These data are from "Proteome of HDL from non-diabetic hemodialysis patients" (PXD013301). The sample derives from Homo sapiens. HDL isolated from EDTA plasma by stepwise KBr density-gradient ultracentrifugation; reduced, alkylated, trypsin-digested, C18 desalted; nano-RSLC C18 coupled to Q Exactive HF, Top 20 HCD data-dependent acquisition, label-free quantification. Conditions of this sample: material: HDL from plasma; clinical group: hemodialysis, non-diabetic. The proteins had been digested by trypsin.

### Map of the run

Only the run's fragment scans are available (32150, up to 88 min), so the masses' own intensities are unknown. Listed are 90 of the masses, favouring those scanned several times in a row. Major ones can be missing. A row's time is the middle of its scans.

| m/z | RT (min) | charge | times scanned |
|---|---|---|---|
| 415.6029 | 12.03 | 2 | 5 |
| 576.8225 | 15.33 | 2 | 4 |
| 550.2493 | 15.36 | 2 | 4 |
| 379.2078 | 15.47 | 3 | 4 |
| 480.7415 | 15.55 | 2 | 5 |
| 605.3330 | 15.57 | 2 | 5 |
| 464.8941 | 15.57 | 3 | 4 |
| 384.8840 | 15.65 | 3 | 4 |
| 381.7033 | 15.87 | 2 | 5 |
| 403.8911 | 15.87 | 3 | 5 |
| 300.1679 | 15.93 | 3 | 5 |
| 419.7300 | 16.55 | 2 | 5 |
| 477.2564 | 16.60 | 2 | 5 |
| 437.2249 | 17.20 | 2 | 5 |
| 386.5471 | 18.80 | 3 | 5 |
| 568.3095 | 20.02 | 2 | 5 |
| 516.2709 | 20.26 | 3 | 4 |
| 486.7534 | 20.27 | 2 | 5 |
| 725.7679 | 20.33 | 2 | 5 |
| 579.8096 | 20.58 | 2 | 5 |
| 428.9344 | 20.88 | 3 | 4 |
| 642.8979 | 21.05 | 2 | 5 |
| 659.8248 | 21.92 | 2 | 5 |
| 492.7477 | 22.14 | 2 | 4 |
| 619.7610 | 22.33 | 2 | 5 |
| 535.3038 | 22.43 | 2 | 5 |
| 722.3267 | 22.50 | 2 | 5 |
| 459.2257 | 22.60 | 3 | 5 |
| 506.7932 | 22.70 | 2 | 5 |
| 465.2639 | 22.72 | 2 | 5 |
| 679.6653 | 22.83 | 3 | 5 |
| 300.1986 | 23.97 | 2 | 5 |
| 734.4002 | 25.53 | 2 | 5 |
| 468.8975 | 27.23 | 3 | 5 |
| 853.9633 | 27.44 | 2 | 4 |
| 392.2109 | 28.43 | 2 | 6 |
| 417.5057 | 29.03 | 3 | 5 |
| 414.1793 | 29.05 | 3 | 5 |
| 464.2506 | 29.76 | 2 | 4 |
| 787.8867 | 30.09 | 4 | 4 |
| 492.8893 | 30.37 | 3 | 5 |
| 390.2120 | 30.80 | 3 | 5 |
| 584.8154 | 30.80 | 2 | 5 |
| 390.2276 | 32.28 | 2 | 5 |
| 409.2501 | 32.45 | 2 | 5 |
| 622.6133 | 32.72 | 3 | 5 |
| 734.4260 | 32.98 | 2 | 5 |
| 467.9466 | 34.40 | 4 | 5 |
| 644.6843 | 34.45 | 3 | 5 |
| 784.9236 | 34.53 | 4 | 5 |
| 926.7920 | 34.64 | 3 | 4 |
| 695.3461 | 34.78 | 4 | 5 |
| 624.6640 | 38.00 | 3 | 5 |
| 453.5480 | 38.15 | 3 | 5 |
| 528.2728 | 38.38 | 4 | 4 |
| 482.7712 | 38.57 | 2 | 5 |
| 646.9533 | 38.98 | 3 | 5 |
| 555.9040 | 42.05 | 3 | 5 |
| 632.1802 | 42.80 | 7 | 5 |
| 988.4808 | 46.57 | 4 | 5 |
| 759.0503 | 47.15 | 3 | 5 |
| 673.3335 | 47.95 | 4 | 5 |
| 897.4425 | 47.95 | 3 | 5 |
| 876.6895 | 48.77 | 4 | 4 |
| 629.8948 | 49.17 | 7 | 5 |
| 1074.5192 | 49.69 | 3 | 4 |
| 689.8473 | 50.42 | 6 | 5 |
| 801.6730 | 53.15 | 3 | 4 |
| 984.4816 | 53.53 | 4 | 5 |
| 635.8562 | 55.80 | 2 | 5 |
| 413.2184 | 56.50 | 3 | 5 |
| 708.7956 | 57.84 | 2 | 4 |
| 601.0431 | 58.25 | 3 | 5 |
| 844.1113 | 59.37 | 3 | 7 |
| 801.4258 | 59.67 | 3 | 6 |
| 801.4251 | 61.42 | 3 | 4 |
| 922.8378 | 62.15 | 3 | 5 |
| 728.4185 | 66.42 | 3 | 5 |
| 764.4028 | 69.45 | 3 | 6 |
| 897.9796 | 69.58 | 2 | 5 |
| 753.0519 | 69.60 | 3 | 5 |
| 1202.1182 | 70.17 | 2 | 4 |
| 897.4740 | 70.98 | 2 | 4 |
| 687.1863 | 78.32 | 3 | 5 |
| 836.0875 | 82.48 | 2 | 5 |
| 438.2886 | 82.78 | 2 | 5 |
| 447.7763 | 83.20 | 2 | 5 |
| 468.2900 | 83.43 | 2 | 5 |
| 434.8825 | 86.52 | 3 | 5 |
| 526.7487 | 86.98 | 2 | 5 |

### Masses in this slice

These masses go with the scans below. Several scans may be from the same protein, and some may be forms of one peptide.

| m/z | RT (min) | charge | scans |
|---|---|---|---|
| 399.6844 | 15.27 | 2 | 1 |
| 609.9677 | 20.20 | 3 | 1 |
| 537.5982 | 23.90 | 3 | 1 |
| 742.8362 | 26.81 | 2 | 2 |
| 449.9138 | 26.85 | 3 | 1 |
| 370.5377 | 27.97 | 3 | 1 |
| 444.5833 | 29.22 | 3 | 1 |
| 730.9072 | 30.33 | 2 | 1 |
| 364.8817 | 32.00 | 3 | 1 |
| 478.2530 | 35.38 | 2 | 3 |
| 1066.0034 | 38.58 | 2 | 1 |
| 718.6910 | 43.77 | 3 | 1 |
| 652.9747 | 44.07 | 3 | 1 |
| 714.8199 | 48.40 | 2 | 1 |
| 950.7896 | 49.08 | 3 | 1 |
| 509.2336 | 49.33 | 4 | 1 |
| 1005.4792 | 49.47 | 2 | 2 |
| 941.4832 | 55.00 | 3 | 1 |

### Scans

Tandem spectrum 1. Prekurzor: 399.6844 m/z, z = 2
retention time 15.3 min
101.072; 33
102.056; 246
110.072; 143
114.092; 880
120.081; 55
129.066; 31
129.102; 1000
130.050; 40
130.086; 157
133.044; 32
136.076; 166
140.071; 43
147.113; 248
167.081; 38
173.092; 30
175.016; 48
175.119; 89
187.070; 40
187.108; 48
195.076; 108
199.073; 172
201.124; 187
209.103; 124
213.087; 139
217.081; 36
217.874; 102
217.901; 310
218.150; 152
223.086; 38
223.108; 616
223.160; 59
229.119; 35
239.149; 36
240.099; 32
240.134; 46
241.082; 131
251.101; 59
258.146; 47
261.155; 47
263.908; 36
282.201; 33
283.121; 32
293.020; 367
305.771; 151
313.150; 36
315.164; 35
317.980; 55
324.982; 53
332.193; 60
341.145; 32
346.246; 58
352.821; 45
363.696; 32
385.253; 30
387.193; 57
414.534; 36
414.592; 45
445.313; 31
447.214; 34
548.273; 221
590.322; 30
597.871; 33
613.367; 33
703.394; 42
Peptide: SYTDANK
Confidence: good, 85%
From: Cytochrome c (CYCS, P62894, Bos taurus), a common contaminant
Fragment ions:
ion	m/z
y1-H2O	129.102
a2	223.108
y1	147.113
y5	548.273
Y immonium	136.076
y1-NH3	130.086
y3	332.193
b2	251.101
y2	261.155
y3-NH3	315.164
y4	447.214

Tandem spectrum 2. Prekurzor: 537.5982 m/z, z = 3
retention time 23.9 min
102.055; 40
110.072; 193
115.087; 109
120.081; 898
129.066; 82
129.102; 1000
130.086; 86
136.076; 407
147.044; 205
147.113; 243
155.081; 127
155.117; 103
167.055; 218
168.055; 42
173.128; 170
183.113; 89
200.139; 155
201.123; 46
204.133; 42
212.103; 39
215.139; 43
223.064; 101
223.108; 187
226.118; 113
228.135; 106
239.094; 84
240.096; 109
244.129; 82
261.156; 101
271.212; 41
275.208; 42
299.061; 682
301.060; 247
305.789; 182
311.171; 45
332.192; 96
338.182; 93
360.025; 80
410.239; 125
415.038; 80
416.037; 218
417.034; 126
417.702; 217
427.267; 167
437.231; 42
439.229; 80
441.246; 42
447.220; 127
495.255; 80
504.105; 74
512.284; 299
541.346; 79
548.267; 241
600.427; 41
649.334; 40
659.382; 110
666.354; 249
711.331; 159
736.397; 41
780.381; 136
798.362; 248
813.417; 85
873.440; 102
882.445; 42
Compared with scan 1, the neutral mass is about 812.42 Da heavier. Shared peaks include scan 1's y1, y2, y3, y4 and y5.
Peptide: (+26)-KTGQAPGFSYTDANK
Confidence: fair, 80%
From: Cytochrome c (CYCS, P62894, Bos taurus), a common contaminant, if the peptide is right
Fragment ions:
ion	m/z
y1-H2O	129.102
F immonium	120.081
Y immonium	136.076
b5	512.284
b7	666.354
y7	798.362
y1	147.113
y5	548.267
y6	711.331
y4	447.220
int APG	226.118
b1	155.117
y2	261.156
y3	332.192
y1-NH3	130.086
b8	813.417
y2-NH3	244.129
b5-NH3	495.255
b4	441.246
b9-H2O	882.445
b7-NH3	649.334

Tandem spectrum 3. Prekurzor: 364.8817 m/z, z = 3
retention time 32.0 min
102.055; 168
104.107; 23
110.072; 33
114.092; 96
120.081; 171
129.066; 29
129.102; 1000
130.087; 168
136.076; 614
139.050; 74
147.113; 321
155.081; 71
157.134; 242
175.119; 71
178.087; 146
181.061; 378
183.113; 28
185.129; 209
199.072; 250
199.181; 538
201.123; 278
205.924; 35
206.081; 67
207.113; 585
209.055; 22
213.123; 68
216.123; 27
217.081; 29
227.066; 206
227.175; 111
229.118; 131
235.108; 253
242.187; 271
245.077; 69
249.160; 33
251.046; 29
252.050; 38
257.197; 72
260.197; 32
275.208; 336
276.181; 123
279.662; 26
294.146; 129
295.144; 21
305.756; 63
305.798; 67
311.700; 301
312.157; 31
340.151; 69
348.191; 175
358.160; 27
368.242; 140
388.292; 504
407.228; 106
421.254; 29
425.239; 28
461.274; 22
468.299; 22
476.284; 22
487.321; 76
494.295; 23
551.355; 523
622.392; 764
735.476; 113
Peptide: EDLIAYLKK
Confidence: firm, 99%
From: Cytochrome c (CYCS, P62894, Bos taurus), a common contaminant
Fragment ions:
ion	m/z
y1-H2O	129.102
y5	622.392
Y immonium	136.076
int AY-CO	207.113
int LI-CO	199.181
y4	551.355
y3	388.292
y2	275.208
y1	147.113
y5++	311.700
int DL-CO	201.123
int LK	242.187
int AY	235.108
int IA-CO	157.134
int IA	185.129
b2-H2O	227.066
int IAY	348.191
y1-NH3	130.087
a1	102.055
y6++	368.242
int DL	229.118
y4++	276.181
y6	735.476
int LI	227.175
y2-H2O	257.197
b2	245.077
b3-H2O	340.151
a2	217.081
b3	358.160
int LIAY	461.274
int AYLK	476.284

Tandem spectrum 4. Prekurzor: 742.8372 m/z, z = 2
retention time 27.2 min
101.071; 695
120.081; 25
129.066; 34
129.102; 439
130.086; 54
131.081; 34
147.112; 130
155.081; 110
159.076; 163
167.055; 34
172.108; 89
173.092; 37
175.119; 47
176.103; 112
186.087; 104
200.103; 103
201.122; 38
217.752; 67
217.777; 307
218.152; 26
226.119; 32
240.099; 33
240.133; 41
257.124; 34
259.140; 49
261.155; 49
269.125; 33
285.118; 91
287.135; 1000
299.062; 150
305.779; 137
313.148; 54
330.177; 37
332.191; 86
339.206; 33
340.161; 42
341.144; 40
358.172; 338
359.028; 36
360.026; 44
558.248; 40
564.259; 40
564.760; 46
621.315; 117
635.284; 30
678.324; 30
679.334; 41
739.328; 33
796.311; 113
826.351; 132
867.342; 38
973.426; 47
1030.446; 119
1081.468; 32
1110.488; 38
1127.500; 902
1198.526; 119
Compared with scan 1, this peptide measures about 686.31 Da heavier. Recurring here: scan 1's y1, y2 and y3.
Peptide: TGQAPGFSYT(fo)DANK
Confidence: good, 85%
From: Cytochrome c (CYCS, P62894, Bos taurus), a common contaminant
Fragment ions:
ion	m/z
b3	287.135
y10	1127.500
Q immonium	101.071
y1-H2O	129.102
b4	358.172
b2	159.076
y7	826.351
y1	147.112
y9	1030.446
y11	1198.526
int PG	155.081
int GQ	186.087
int QA	200.103
int QA-CO	172.108
y3	332.191
y1-NH3	130.086
y2	261.155
a3	259.140
y8	973.426
y10++ isotope	564.760
b4-H2O	340.161
y10++	564.259
y5-H2O	558.248
b4-NH3	341.144
a4	330.177
a2	131.081
int GQA	257.124
b3-H2O	269.125
y6	739.328
int APG	226.119
F immonium	120.081

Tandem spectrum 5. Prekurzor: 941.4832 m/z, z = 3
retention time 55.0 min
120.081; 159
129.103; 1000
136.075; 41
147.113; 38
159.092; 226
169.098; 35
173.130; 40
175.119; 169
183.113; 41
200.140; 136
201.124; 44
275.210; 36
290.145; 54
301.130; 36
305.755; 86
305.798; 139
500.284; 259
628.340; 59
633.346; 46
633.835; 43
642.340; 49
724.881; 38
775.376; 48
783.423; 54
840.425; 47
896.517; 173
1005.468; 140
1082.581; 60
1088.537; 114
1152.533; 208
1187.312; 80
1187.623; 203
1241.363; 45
Peptide: VRIGLEDIWNSLSSVFTEM(ox)QPIDR selected as M+1
Confidence: good, 90%
From: Protein MENT (MENT, Q9BUN1)
Fragment ions:
ion	m/z
y4	500.284
W immonium	159.092
y9	1152.533
b8	896.517
y1	175.119
F immonium	120.081
y8	1005.468
b19-H2O++	1088.537
y5	628.340
y2	290.145
b11++	642.340
y6	775.376
int SL	201.124
int SL-H2O	183.113
int SL-CO	173.130
int WN	301.130

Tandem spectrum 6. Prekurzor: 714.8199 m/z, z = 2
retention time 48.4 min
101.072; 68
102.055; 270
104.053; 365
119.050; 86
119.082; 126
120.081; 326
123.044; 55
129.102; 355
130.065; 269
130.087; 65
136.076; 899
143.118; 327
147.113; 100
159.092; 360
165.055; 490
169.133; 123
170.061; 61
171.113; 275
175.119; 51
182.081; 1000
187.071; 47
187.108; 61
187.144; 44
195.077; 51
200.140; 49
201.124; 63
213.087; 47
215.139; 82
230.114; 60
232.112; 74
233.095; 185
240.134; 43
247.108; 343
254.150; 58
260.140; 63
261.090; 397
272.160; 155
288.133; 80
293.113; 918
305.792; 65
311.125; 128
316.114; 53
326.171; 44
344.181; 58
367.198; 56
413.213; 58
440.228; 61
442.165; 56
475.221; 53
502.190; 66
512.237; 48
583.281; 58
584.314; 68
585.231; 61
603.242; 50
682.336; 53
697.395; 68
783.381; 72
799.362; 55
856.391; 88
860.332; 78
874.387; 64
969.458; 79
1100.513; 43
Peptide: GITWGEETLMEY
Confidence: firm, 99%
From: Cytochrome c (CYCS, P62894, Bos taurus), a common contaminant
Fragment ions:
ion	m/z
y1	182.081
y2-H2O	293.113
Y immonium	136.076
int ME	261.090
M immonium	104.053
W immonium	159.092
a2	143.118
b2	171.113
E immonium	102.055
int ME-CO	233.095
b3	272.160
y2	311.125
b8-H2O	856.391
int IT	215.139
int TW	288.133
int WGEE	502.190
b8	874.387
int TW-CO	260.140
b4-H2O	440.228
int ETL	344.181
b3-H2O	254.150
y3	442.165
int GEE	316.114
int ETLM	475.221
int GE	187.071
int ETL-H2O	326.171
int IT-CO	187.144
b10-H2O	1100.513

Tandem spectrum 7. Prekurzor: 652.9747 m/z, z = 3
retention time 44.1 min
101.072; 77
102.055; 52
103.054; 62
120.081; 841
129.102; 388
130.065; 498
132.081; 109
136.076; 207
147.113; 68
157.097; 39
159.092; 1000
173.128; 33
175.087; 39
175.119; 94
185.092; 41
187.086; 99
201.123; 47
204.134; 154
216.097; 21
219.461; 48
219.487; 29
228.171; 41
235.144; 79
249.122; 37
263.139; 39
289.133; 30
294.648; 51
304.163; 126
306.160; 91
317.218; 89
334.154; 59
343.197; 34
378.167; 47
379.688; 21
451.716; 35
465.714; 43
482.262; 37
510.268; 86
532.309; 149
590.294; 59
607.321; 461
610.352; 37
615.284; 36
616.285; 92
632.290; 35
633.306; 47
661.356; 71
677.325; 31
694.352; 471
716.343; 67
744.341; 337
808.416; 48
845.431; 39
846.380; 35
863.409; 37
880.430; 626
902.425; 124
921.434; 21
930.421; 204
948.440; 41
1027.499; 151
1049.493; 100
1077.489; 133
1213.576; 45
Peptide: TRDGWQWFWSPSTFR
Confidence: firm, 99%
From: Apolipoprotein C-IV (APOC4, P55056)
Fragment ions:
ion	m/z
W immonium	159.092
F immonium	120.081
y7	880.430
y6	694.352
y5	607.321
b6	744.341
b7	930.421
y8	1027.499
b8	1077.489
y5++	304.163
a7	902.425
a8	1049.493
y1	175.119
b5	616.285
int WF-CO	306.160
y4	510.268
Q immonium	101.072
a6	716.343
y5-NH3	590.294
int WF	334.154
y9	1213.576
b7++	465.714
int SP	185.092
int SP-CO	157.097
int TF	249.122
y7-NH3	863.409
b9++	632.290
y6-NH3	677.325

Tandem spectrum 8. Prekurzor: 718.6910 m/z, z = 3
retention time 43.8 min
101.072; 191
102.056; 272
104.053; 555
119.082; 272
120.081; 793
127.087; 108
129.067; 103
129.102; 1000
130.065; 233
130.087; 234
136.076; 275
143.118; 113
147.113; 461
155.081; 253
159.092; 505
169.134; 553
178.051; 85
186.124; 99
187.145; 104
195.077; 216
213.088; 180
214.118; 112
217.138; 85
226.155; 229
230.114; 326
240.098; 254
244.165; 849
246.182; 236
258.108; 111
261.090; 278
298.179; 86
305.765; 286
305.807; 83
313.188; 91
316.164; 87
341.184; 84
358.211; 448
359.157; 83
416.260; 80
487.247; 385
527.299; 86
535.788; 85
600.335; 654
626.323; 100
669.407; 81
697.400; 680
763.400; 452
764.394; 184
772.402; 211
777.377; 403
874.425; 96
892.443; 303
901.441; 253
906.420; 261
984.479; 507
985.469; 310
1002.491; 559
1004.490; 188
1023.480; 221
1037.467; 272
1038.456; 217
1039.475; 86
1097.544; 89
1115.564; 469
Peptide: KGITWGEETLM(ox)EYLENPK
Confidence: good, 90%
From: Cytochrome c (CYCS, P62894, Bos taurus), a common contaminant
Fragment ions:
ion	m/z
y1-H2O	129.102
y2	244.165
y5	600.335
b9	1002.491
M immonium	104.053
b9-H2O	984.479
W immonium	159.092
b10	1115.564
y1	147.113
y6	763.400
y3	358.211
y4	487.247
b9-NH3	985.469
y7	892.443
Y immonium	136.076
E immonium	102.056
b8	901.441
y1-NH3	130.087
y2-H2O	226.155
b7	772.402
b6-NH3	626.323
b2	186.124
y7-H2O	874.425
y8	1039.475
y3-NH3	341.184

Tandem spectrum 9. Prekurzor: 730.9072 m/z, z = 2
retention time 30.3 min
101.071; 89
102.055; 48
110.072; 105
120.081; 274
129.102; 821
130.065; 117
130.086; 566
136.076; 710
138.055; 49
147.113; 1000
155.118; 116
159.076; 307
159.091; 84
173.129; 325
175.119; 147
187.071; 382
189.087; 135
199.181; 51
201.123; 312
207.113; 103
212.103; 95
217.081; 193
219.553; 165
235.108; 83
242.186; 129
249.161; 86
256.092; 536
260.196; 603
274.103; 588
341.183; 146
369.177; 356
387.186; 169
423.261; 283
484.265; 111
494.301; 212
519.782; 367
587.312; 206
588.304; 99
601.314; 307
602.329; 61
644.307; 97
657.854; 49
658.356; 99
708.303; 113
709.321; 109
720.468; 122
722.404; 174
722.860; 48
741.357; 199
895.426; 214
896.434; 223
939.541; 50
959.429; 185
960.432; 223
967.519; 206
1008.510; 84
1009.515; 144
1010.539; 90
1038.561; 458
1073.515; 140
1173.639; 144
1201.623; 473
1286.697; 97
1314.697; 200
Peptide: (+26)-KGEREDLIAYLK
Confidence: fair, 80%
From: Cytochrome c (CYCS, P62894, Bos taurus), a common contaminant, if the peptide is right
Fragment ions:
ion	m/z
y1	147.113
y1-H2O	129.102
Y immonium	136.076
y2	260.196
y1-NH3	130.086
b10	1201.623
b9	1038.561
int GE	187.071
b9++	519.782
int GE-CO	159.076
b10++	601.314
y3	423.261
y4	494.301
b8	967.519
b11	1314.697
b6	741.357
precursor-NH3++	722.404
b3	341.183
y2-H2O	242.186
y6	720.468
b1	155.118
b8++	484.265
int AY-CO	207.113
int AY	235.108
b11++	657.854
E immonium	102.055

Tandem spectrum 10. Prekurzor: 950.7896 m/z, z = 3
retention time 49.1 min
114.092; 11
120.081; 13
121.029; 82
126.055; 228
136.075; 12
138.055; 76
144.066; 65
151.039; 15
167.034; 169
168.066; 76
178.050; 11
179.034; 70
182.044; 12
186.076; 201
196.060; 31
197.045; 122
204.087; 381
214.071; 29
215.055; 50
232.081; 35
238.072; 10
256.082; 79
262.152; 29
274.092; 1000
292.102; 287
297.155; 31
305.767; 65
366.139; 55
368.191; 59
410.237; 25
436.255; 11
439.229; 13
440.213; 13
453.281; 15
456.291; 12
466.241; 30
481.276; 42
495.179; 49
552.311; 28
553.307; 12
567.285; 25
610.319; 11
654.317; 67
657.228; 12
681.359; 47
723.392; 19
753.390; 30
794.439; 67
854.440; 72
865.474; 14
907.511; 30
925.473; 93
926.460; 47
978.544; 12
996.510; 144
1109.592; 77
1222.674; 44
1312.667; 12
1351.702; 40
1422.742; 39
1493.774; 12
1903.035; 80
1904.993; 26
Peptide: LAGPAAAELLAATVSTGFSR with O-linked sugar of composition HexNAc1Hex1NeuAc2 (+947.323 Da) (unlocalised)
Confidence: good, 90%
From: Protein MENT (MENT, Q9BUN1)
Fragment ions:
ion	m/z
oxonium NeuAc-H2O	274.092
oxonium HexNAc	204.087
oxonium NeuAc	292.102
oxonium HexNAc-H2O	186.076
y10	996.510
y9	925.473
Y0	1903.035
y11	1109.592
oxonium HexNAc-2H2O	168.066
oxonium HexNAc fragment	138.055
y8	854.440
y6	654.317
b9	794.439
oxonium HexNAc fragment	144.066
y7-H2O++	368.191
oxonium HexHexNAc	366.139
b8	681.359
y12	1222.674
b6	481.276
y13	1351.702
y14	1422.742
int AGPA	297.155
y7	753.390
y4	466.241
b10	907.511
y2	262.152
b7	552.311
y5	567.285
b5	410.237
a6	453.281
int PAAAE	440.213
F immonium	120.081
oxonium HexHexNAcNeuAc	657.228
y15	1493.774
b11	978.544

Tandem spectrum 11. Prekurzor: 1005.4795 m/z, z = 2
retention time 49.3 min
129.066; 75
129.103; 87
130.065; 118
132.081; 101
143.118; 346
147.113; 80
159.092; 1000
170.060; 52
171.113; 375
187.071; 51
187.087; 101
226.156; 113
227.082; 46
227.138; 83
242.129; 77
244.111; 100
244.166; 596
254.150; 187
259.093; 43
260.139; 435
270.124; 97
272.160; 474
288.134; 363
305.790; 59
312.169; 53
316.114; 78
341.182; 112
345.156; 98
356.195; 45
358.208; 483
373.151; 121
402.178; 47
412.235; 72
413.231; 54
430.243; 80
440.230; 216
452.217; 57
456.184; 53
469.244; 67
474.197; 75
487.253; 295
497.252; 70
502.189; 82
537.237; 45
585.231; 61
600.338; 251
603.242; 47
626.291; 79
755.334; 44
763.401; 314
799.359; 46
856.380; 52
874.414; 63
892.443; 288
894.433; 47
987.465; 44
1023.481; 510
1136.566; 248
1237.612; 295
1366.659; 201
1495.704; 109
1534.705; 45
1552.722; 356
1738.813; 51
Compared with scan 6, this peptide measures about 581.32 Da heavier. Shared peaks include scan 6's b2 and b3. Moved by the same mass: scan 6's y1 to 763.401 (y6 here), y2 to 892.443 (y7 here), y3 to 1023.481 (y8 here).
Peptide: GITWGEETLMEYLENPK
Confidence: firm, 99%
From: Cytochrome c (CYCS, P62894, Bos taurus), a common contaminant
Fragment ions:
ion	m/z
W immonium	159.092
y2	244.166
y8	1023.481
y3	358.208
b3	272.160
int TW-CO	260.139
b2	171.113
int TW	288.134
y13	1552.722
a2	143.118
y6	763.401
y4	487.253
y10	1237.612
y7	892.443
y5	600.338
y9	1136.566
b4-H2O	440.230
y11	1366.659
b3-H2O	254.150
int WGE	373.151
y2-H2O	226.156
y3-NH3	341.182
y12	1495.704
int TWG	345.156
int TW-H2O	270.124
y1-H2O	129.103
y2-NH3	227.138
y1	147.113
b6-H2O	626.291
int GEE	316.114
int TWGE	474.197
b5-H2O	497.252
y4-H2O	469.244
b8-H2O	856.380
int GE	187.071
y14	1738.813
y13-H2O	1534.705
int LMEY	537.237
b7-H2O	755.334
int EE	259.093

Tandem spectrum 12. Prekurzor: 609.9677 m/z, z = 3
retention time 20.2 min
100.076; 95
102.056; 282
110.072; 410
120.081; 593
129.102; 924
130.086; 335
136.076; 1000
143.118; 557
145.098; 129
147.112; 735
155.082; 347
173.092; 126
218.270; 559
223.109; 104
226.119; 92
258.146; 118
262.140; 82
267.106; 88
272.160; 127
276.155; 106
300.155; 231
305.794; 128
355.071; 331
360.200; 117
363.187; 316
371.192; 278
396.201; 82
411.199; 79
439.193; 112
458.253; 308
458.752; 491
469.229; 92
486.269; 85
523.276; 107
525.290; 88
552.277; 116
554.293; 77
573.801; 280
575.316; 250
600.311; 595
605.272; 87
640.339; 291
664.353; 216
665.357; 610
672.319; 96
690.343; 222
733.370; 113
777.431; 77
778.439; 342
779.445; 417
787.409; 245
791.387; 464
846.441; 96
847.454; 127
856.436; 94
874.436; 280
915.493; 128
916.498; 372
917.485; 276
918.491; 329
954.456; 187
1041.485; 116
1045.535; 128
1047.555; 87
Peptide: KTGQAPGFSYTDANKN(deam)K
Confidence: good, 95%
From: Cytochrome c (CYCS, P62894, Bos taurus), a common contaminant
Fragment ions:
ion	m/z
Y immonium	136.076
y1-H2O	129.102
y1	147.112
F immonium	120.081
y7	791.387
y1-NH3	130.086
b7	640.339
b9	874.436
y5	575.316
b8	787.409
y6	690.343
y8	954.456
y9	1041.485
b9-H2O	856.436
int APG	226.119
b5	486.269
y2	262.140
y7++	396.201

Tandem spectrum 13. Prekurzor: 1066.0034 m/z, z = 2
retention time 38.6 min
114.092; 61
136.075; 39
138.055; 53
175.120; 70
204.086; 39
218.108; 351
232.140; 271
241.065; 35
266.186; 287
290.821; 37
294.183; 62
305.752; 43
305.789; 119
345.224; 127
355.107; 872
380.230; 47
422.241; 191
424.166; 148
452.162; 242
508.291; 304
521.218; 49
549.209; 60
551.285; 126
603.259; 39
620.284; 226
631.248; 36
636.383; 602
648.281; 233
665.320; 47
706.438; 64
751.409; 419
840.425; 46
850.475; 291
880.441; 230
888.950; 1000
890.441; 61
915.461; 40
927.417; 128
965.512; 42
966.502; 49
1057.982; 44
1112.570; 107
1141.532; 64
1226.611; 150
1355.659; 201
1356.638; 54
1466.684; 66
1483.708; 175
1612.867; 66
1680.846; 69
Peptide: LEEC(cam)YVTEIDQDKYAVR
Confidence: tentative, 45%
From: Filamin-A (FLNA, P21333), if the peptide is right
Fragment ions:
ion	m/z
y5	636.383
y6	751.409
y4	508.291
y3	345.224
y1	175.120
Y immonium	136.075

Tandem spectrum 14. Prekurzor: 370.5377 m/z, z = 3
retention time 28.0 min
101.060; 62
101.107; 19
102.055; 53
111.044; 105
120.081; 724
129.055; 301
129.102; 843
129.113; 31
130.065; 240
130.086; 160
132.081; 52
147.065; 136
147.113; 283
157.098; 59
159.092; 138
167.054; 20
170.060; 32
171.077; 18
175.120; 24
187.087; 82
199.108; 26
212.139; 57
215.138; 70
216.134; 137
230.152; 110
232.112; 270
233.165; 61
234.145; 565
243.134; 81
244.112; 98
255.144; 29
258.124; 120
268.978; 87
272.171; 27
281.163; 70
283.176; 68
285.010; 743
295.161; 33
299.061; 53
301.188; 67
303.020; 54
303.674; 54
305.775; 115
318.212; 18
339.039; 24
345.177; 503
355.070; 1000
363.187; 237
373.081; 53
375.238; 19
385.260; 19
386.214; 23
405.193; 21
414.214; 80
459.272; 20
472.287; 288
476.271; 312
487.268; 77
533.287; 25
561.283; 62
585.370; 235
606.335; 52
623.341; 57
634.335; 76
Peptide: TKAWFLESK
Confidence: firm, 99%
From: Apolipoprotein C-IV (APOC4, P55056)
Fragment ions:
ion	m/z
y1-H2O	129.102
F immonium	120.081
y2	234.145
y3-H2O	345.177
y4	476.271
y1	147.113
y3	363.187
y1-NH3	130.086
W immonium	159.092
y2-H2O	216.134
b2	230.152
b4	487.268
b5	634.335
b3-H2O	283.176
b3	301.188
y5	623.341
b2-H2O	212.139
E immonium	102.055
int KAWF	533.287
int AWF	405.193
a4	459.272
K immonium	101.107

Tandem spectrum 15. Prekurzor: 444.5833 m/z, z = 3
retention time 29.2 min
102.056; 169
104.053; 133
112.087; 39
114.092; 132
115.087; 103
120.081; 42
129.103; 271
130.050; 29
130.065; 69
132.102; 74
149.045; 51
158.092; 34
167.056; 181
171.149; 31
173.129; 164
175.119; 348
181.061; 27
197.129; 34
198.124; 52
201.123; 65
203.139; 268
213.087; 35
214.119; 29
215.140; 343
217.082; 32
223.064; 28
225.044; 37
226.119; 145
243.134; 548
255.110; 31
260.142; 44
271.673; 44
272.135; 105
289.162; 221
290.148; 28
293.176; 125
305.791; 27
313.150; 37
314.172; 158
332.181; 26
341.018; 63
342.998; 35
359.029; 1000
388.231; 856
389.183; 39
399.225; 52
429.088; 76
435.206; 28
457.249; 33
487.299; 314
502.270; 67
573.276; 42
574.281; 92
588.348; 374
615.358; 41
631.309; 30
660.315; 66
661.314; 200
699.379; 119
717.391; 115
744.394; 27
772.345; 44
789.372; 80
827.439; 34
Peptide: MKELLETVVNR
Confidence: firm, 99%
From: Apolipoprotein C-IV (APOC4, P55056)
Fragment ions:
ion	m/z
y3	388.231
y5	588.348
y1	175.119
y4	487.299
y2	289.162
E immonium	102.056
M immonium	104.053
y6-H2O	699.379
y6	717.391
y2-NH3	272.135
b4	502.270
b2	260.142
b5	615.358
b3	389.183
R-NH3 immonium	112.087
y1-NH3	158.092
b7-H2O	827.439
b6	744.394

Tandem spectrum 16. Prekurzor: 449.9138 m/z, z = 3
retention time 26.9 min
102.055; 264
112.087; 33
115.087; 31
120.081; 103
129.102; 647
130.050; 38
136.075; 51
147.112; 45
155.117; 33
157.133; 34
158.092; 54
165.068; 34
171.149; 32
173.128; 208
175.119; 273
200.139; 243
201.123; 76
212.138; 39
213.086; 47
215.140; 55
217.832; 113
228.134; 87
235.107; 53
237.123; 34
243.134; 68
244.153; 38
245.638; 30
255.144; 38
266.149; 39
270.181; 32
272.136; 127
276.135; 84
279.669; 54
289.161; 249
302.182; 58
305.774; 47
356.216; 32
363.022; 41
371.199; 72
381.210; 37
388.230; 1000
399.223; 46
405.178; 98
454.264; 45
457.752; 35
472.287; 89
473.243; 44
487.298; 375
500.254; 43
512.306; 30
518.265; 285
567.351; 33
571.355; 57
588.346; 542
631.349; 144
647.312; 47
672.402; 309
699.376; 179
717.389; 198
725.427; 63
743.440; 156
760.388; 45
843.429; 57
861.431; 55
Relative to scan 15, the neutral mass is about 15.99 Da heavier. Shared peaks include that scan's y1, y2, y3, y4, y5 and y6. Moved by the same mass: that scan's b2 to 276.135, b3 to 405.178, b4 to 518.265, b5 to 631.349, b6 to 760.388.
Peptide: M(ox)KELLETVVNR
Confidence: firm, 98%
From: Apolipoprotein C-IV (APOC4, P55056)
Fragment ions:
ion	m/z
y3	388.230
y5	588.346
y4	487.298
b4	518.265
y1	175.119
E immonium	102.055
y2	289.161
int TV-CO	173.128
y6	717.389
y6-H2O	699.376
b5	631.349
y2-NH3	272.136
b3	405.178
y8++	472.287
b2	276.135
int TV	201.123
y3-NH3	371.199
int EL	243.134
b7-H2O	843.429
int EL-CO	215.140
b7	861.431
y1-NH3	158.092
b6	760.388
b4-CH4SO	454.264
b4-H2O	500.254
b2-CH4SO	212.138
y4++	244.153
R-NH3 immonium	112.087
b5-CH4SO	567.351
int ELL	356.216

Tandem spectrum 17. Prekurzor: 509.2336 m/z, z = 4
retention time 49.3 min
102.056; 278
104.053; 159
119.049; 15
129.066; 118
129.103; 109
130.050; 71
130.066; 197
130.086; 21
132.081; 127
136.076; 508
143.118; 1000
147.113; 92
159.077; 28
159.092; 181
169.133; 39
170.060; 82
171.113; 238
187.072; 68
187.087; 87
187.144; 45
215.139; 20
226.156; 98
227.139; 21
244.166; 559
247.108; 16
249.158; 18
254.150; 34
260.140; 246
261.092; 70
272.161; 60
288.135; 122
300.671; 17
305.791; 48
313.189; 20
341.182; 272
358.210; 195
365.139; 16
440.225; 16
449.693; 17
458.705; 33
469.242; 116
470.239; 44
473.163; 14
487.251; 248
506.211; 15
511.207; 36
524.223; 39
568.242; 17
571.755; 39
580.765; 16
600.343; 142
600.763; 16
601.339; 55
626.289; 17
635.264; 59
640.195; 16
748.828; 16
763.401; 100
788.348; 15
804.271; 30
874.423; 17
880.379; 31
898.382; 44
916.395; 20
Compared with scan 11, the neutral mass is about 23.96 Da heavier. The peaks in common include scan 11's b2, b3, y1, y2, y3, y4, y5 and y6. Shifted by that mass: scan 11's y7 to 916.395.
Peptide: GITWGEETLMEYLENPK, carrying an aluminium ion in place of three protons (+23.958 Da) at an undetermined site
Confidence: good, 90%
From: Cytochrome c (CYCS, P62894, Bos taurus), a common contaminant
Fragment ions:
ion	m/z
a2	143.118
y2	244.166
Y immonium	136.076
E immonium	102.056
y3-NH3	341.182
y4	487.251
int TW-CO	260.140
b2	171.113
y3	358.210
W immonium	159.092
M immonium	104.053
y5	600.343
int TW	288.135
y4-H2O	469.242
y1-H2O	129.103
y6	763.401
y2-H2O	226.156
y1	147.113
int GE	187.072
b3	272.161
int IT-CO	187.144
y7-H2O	898.382
y8++	524.223
b3-H2O	254.150
y7++	458.705
int GE-CO	159.077
y1-NH3	130.086
y2-NH3	227.139
y7	916.395
int IT	215.139
y5++	300.671
b6-H2O	626.289
y7-H2O++	449.693
b4-H2O	440.225
y9++	580.765

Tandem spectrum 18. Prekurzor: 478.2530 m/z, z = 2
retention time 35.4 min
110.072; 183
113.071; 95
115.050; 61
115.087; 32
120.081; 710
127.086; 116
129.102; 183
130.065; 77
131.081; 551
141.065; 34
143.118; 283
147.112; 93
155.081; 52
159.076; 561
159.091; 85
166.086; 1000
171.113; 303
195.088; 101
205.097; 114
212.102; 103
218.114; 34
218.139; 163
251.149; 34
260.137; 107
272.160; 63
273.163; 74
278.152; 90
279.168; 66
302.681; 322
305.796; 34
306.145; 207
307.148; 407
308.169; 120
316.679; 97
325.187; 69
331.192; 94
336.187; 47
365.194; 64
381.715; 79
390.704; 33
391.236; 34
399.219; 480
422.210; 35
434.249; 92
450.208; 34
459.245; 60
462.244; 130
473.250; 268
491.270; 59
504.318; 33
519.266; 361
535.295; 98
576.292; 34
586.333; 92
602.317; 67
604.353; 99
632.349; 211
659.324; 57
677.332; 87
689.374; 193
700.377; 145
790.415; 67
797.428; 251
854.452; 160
Peptide: TGPNLHGLF
Confidence: firm, 99%
From: Cytochrome c (CYCS, P62894, Bos taurus), a common contaminant
Fragment ions:
ion	m/z
y1	166.086
F immonium	120.081
b2	159.076
a2	131.081
y7++	399.219
int PNLHG	519.266
int GL	171.113
int GL-CO	143.118
y4	473.250
y7	797.428
int PNLHGL	632.349
H immonium	110.072
y8	854.452
y6	700.377
int PNLH	462.244
int LHG	308.169
int GP-CO	127.086
int PN	212.102
int HG	195.088
y5	586.333
b7	677.332
int PNL	325.187
b8	790.415
y2	279.168
int NLH	365.194
b7-H2O	659.324
int GP	155.081
y3	336.187
b2-H2O	141.065
int LH	251.149
y7-NH3++	390.704

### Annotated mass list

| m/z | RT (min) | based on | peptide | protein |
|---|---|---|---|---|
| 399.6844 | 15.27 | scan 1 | SYTDANK | CYCS of Bos taurus, a contaminant |
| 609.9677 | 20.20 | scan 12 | KTGQAPGFSYTDANKN(deam)K | CYCS of Bos taurus, a contaminant |
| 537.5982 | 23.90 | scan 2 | (+26)-KTGQAPGFSYTDANK (uncertain) | CYCS of Bos taurus, a contaminant, if the peptide is right |
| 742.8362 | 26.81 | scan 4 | TGQAPGFSYT(fo)DANK | CYCS of Bos taurus, a contaminant |
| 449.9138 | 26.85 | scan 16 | M(ox)KELLETVVNR | APOC4 |
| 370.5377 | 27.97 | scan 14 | TKAWFLESK | APOC4 |
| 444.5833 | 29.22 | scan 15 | MKELLETVVNR | APOC4 |
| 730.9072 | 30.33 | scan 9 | (+26)-KGEREDLIAYLK (uncertain) | CYCS of Bos taurus, a contaminant, if the peptide is right |
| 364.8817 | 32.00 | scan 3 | EDLIAYLKK | CYCS of Bos taurus, a contaminant |
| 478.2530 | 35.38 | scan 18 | TGPNLHGLF | CYCS of Bos taurus, a contaminant |
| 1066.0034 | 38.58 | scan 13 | LEEC(cam)YVTEIDQDKYAVR (only a guess) | FLNA, if the peptide is right |
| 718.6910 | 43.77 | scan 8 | KGITWGEETLM(ox)EYLENPK | CYCS of Bos taurus, a contaminant |
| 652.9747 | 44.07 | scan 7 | TRDGWQWFWSPSTFR | APOC4 |
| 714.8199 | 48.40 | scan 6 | GITWGEETLMEY | CYCS of Bos taurus, a contaminant |
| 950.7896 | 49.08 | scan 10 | LAGPAAAELLAATVSTGFSR with O-linked sugar of composition HexNAc1Hex1NeuAc2 (+947.323 Da); the site is not settled | MENT |
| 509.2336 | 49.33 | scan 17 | GITWGEETLMEYLENPK with an aluminium ion in place of three protons (+23.958 Da); the site is not settled | CYCS of Bos taurus, a contaminant |
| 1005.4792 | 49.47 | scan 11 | GITWGEETLMEYLENPK | CYCS of Bos taurus, a contaminant |
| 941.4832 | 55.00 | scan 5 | VRIGLEDIWNSLSSVFTEM(ox)QPIDR selected as M+1 | MENT |

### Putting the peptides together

- Scans 1, 3, 4, 6, 8, 11, 12, 17 and 18: 8 peptides of Cytochrome c (CYCS, P62894, Bos taurus), a common contaminant. These scans cover residues 29-37, 40-73 and 93-101 of its 105 residues. Scans 2 and 9 may belong here too.
- Scans 5 and 10: 2 peptides of Protein MENT (MENT, Q9BUN1). These scans cover residues 77-96 and 315-338 of its 341 residues.
- Scans 7, 14, 15 and 16: 3 peptides of Apolipoprotein C-IV (APOC4, P55056). These scans cover residues 54-79 and 97-105 of its 127 residues.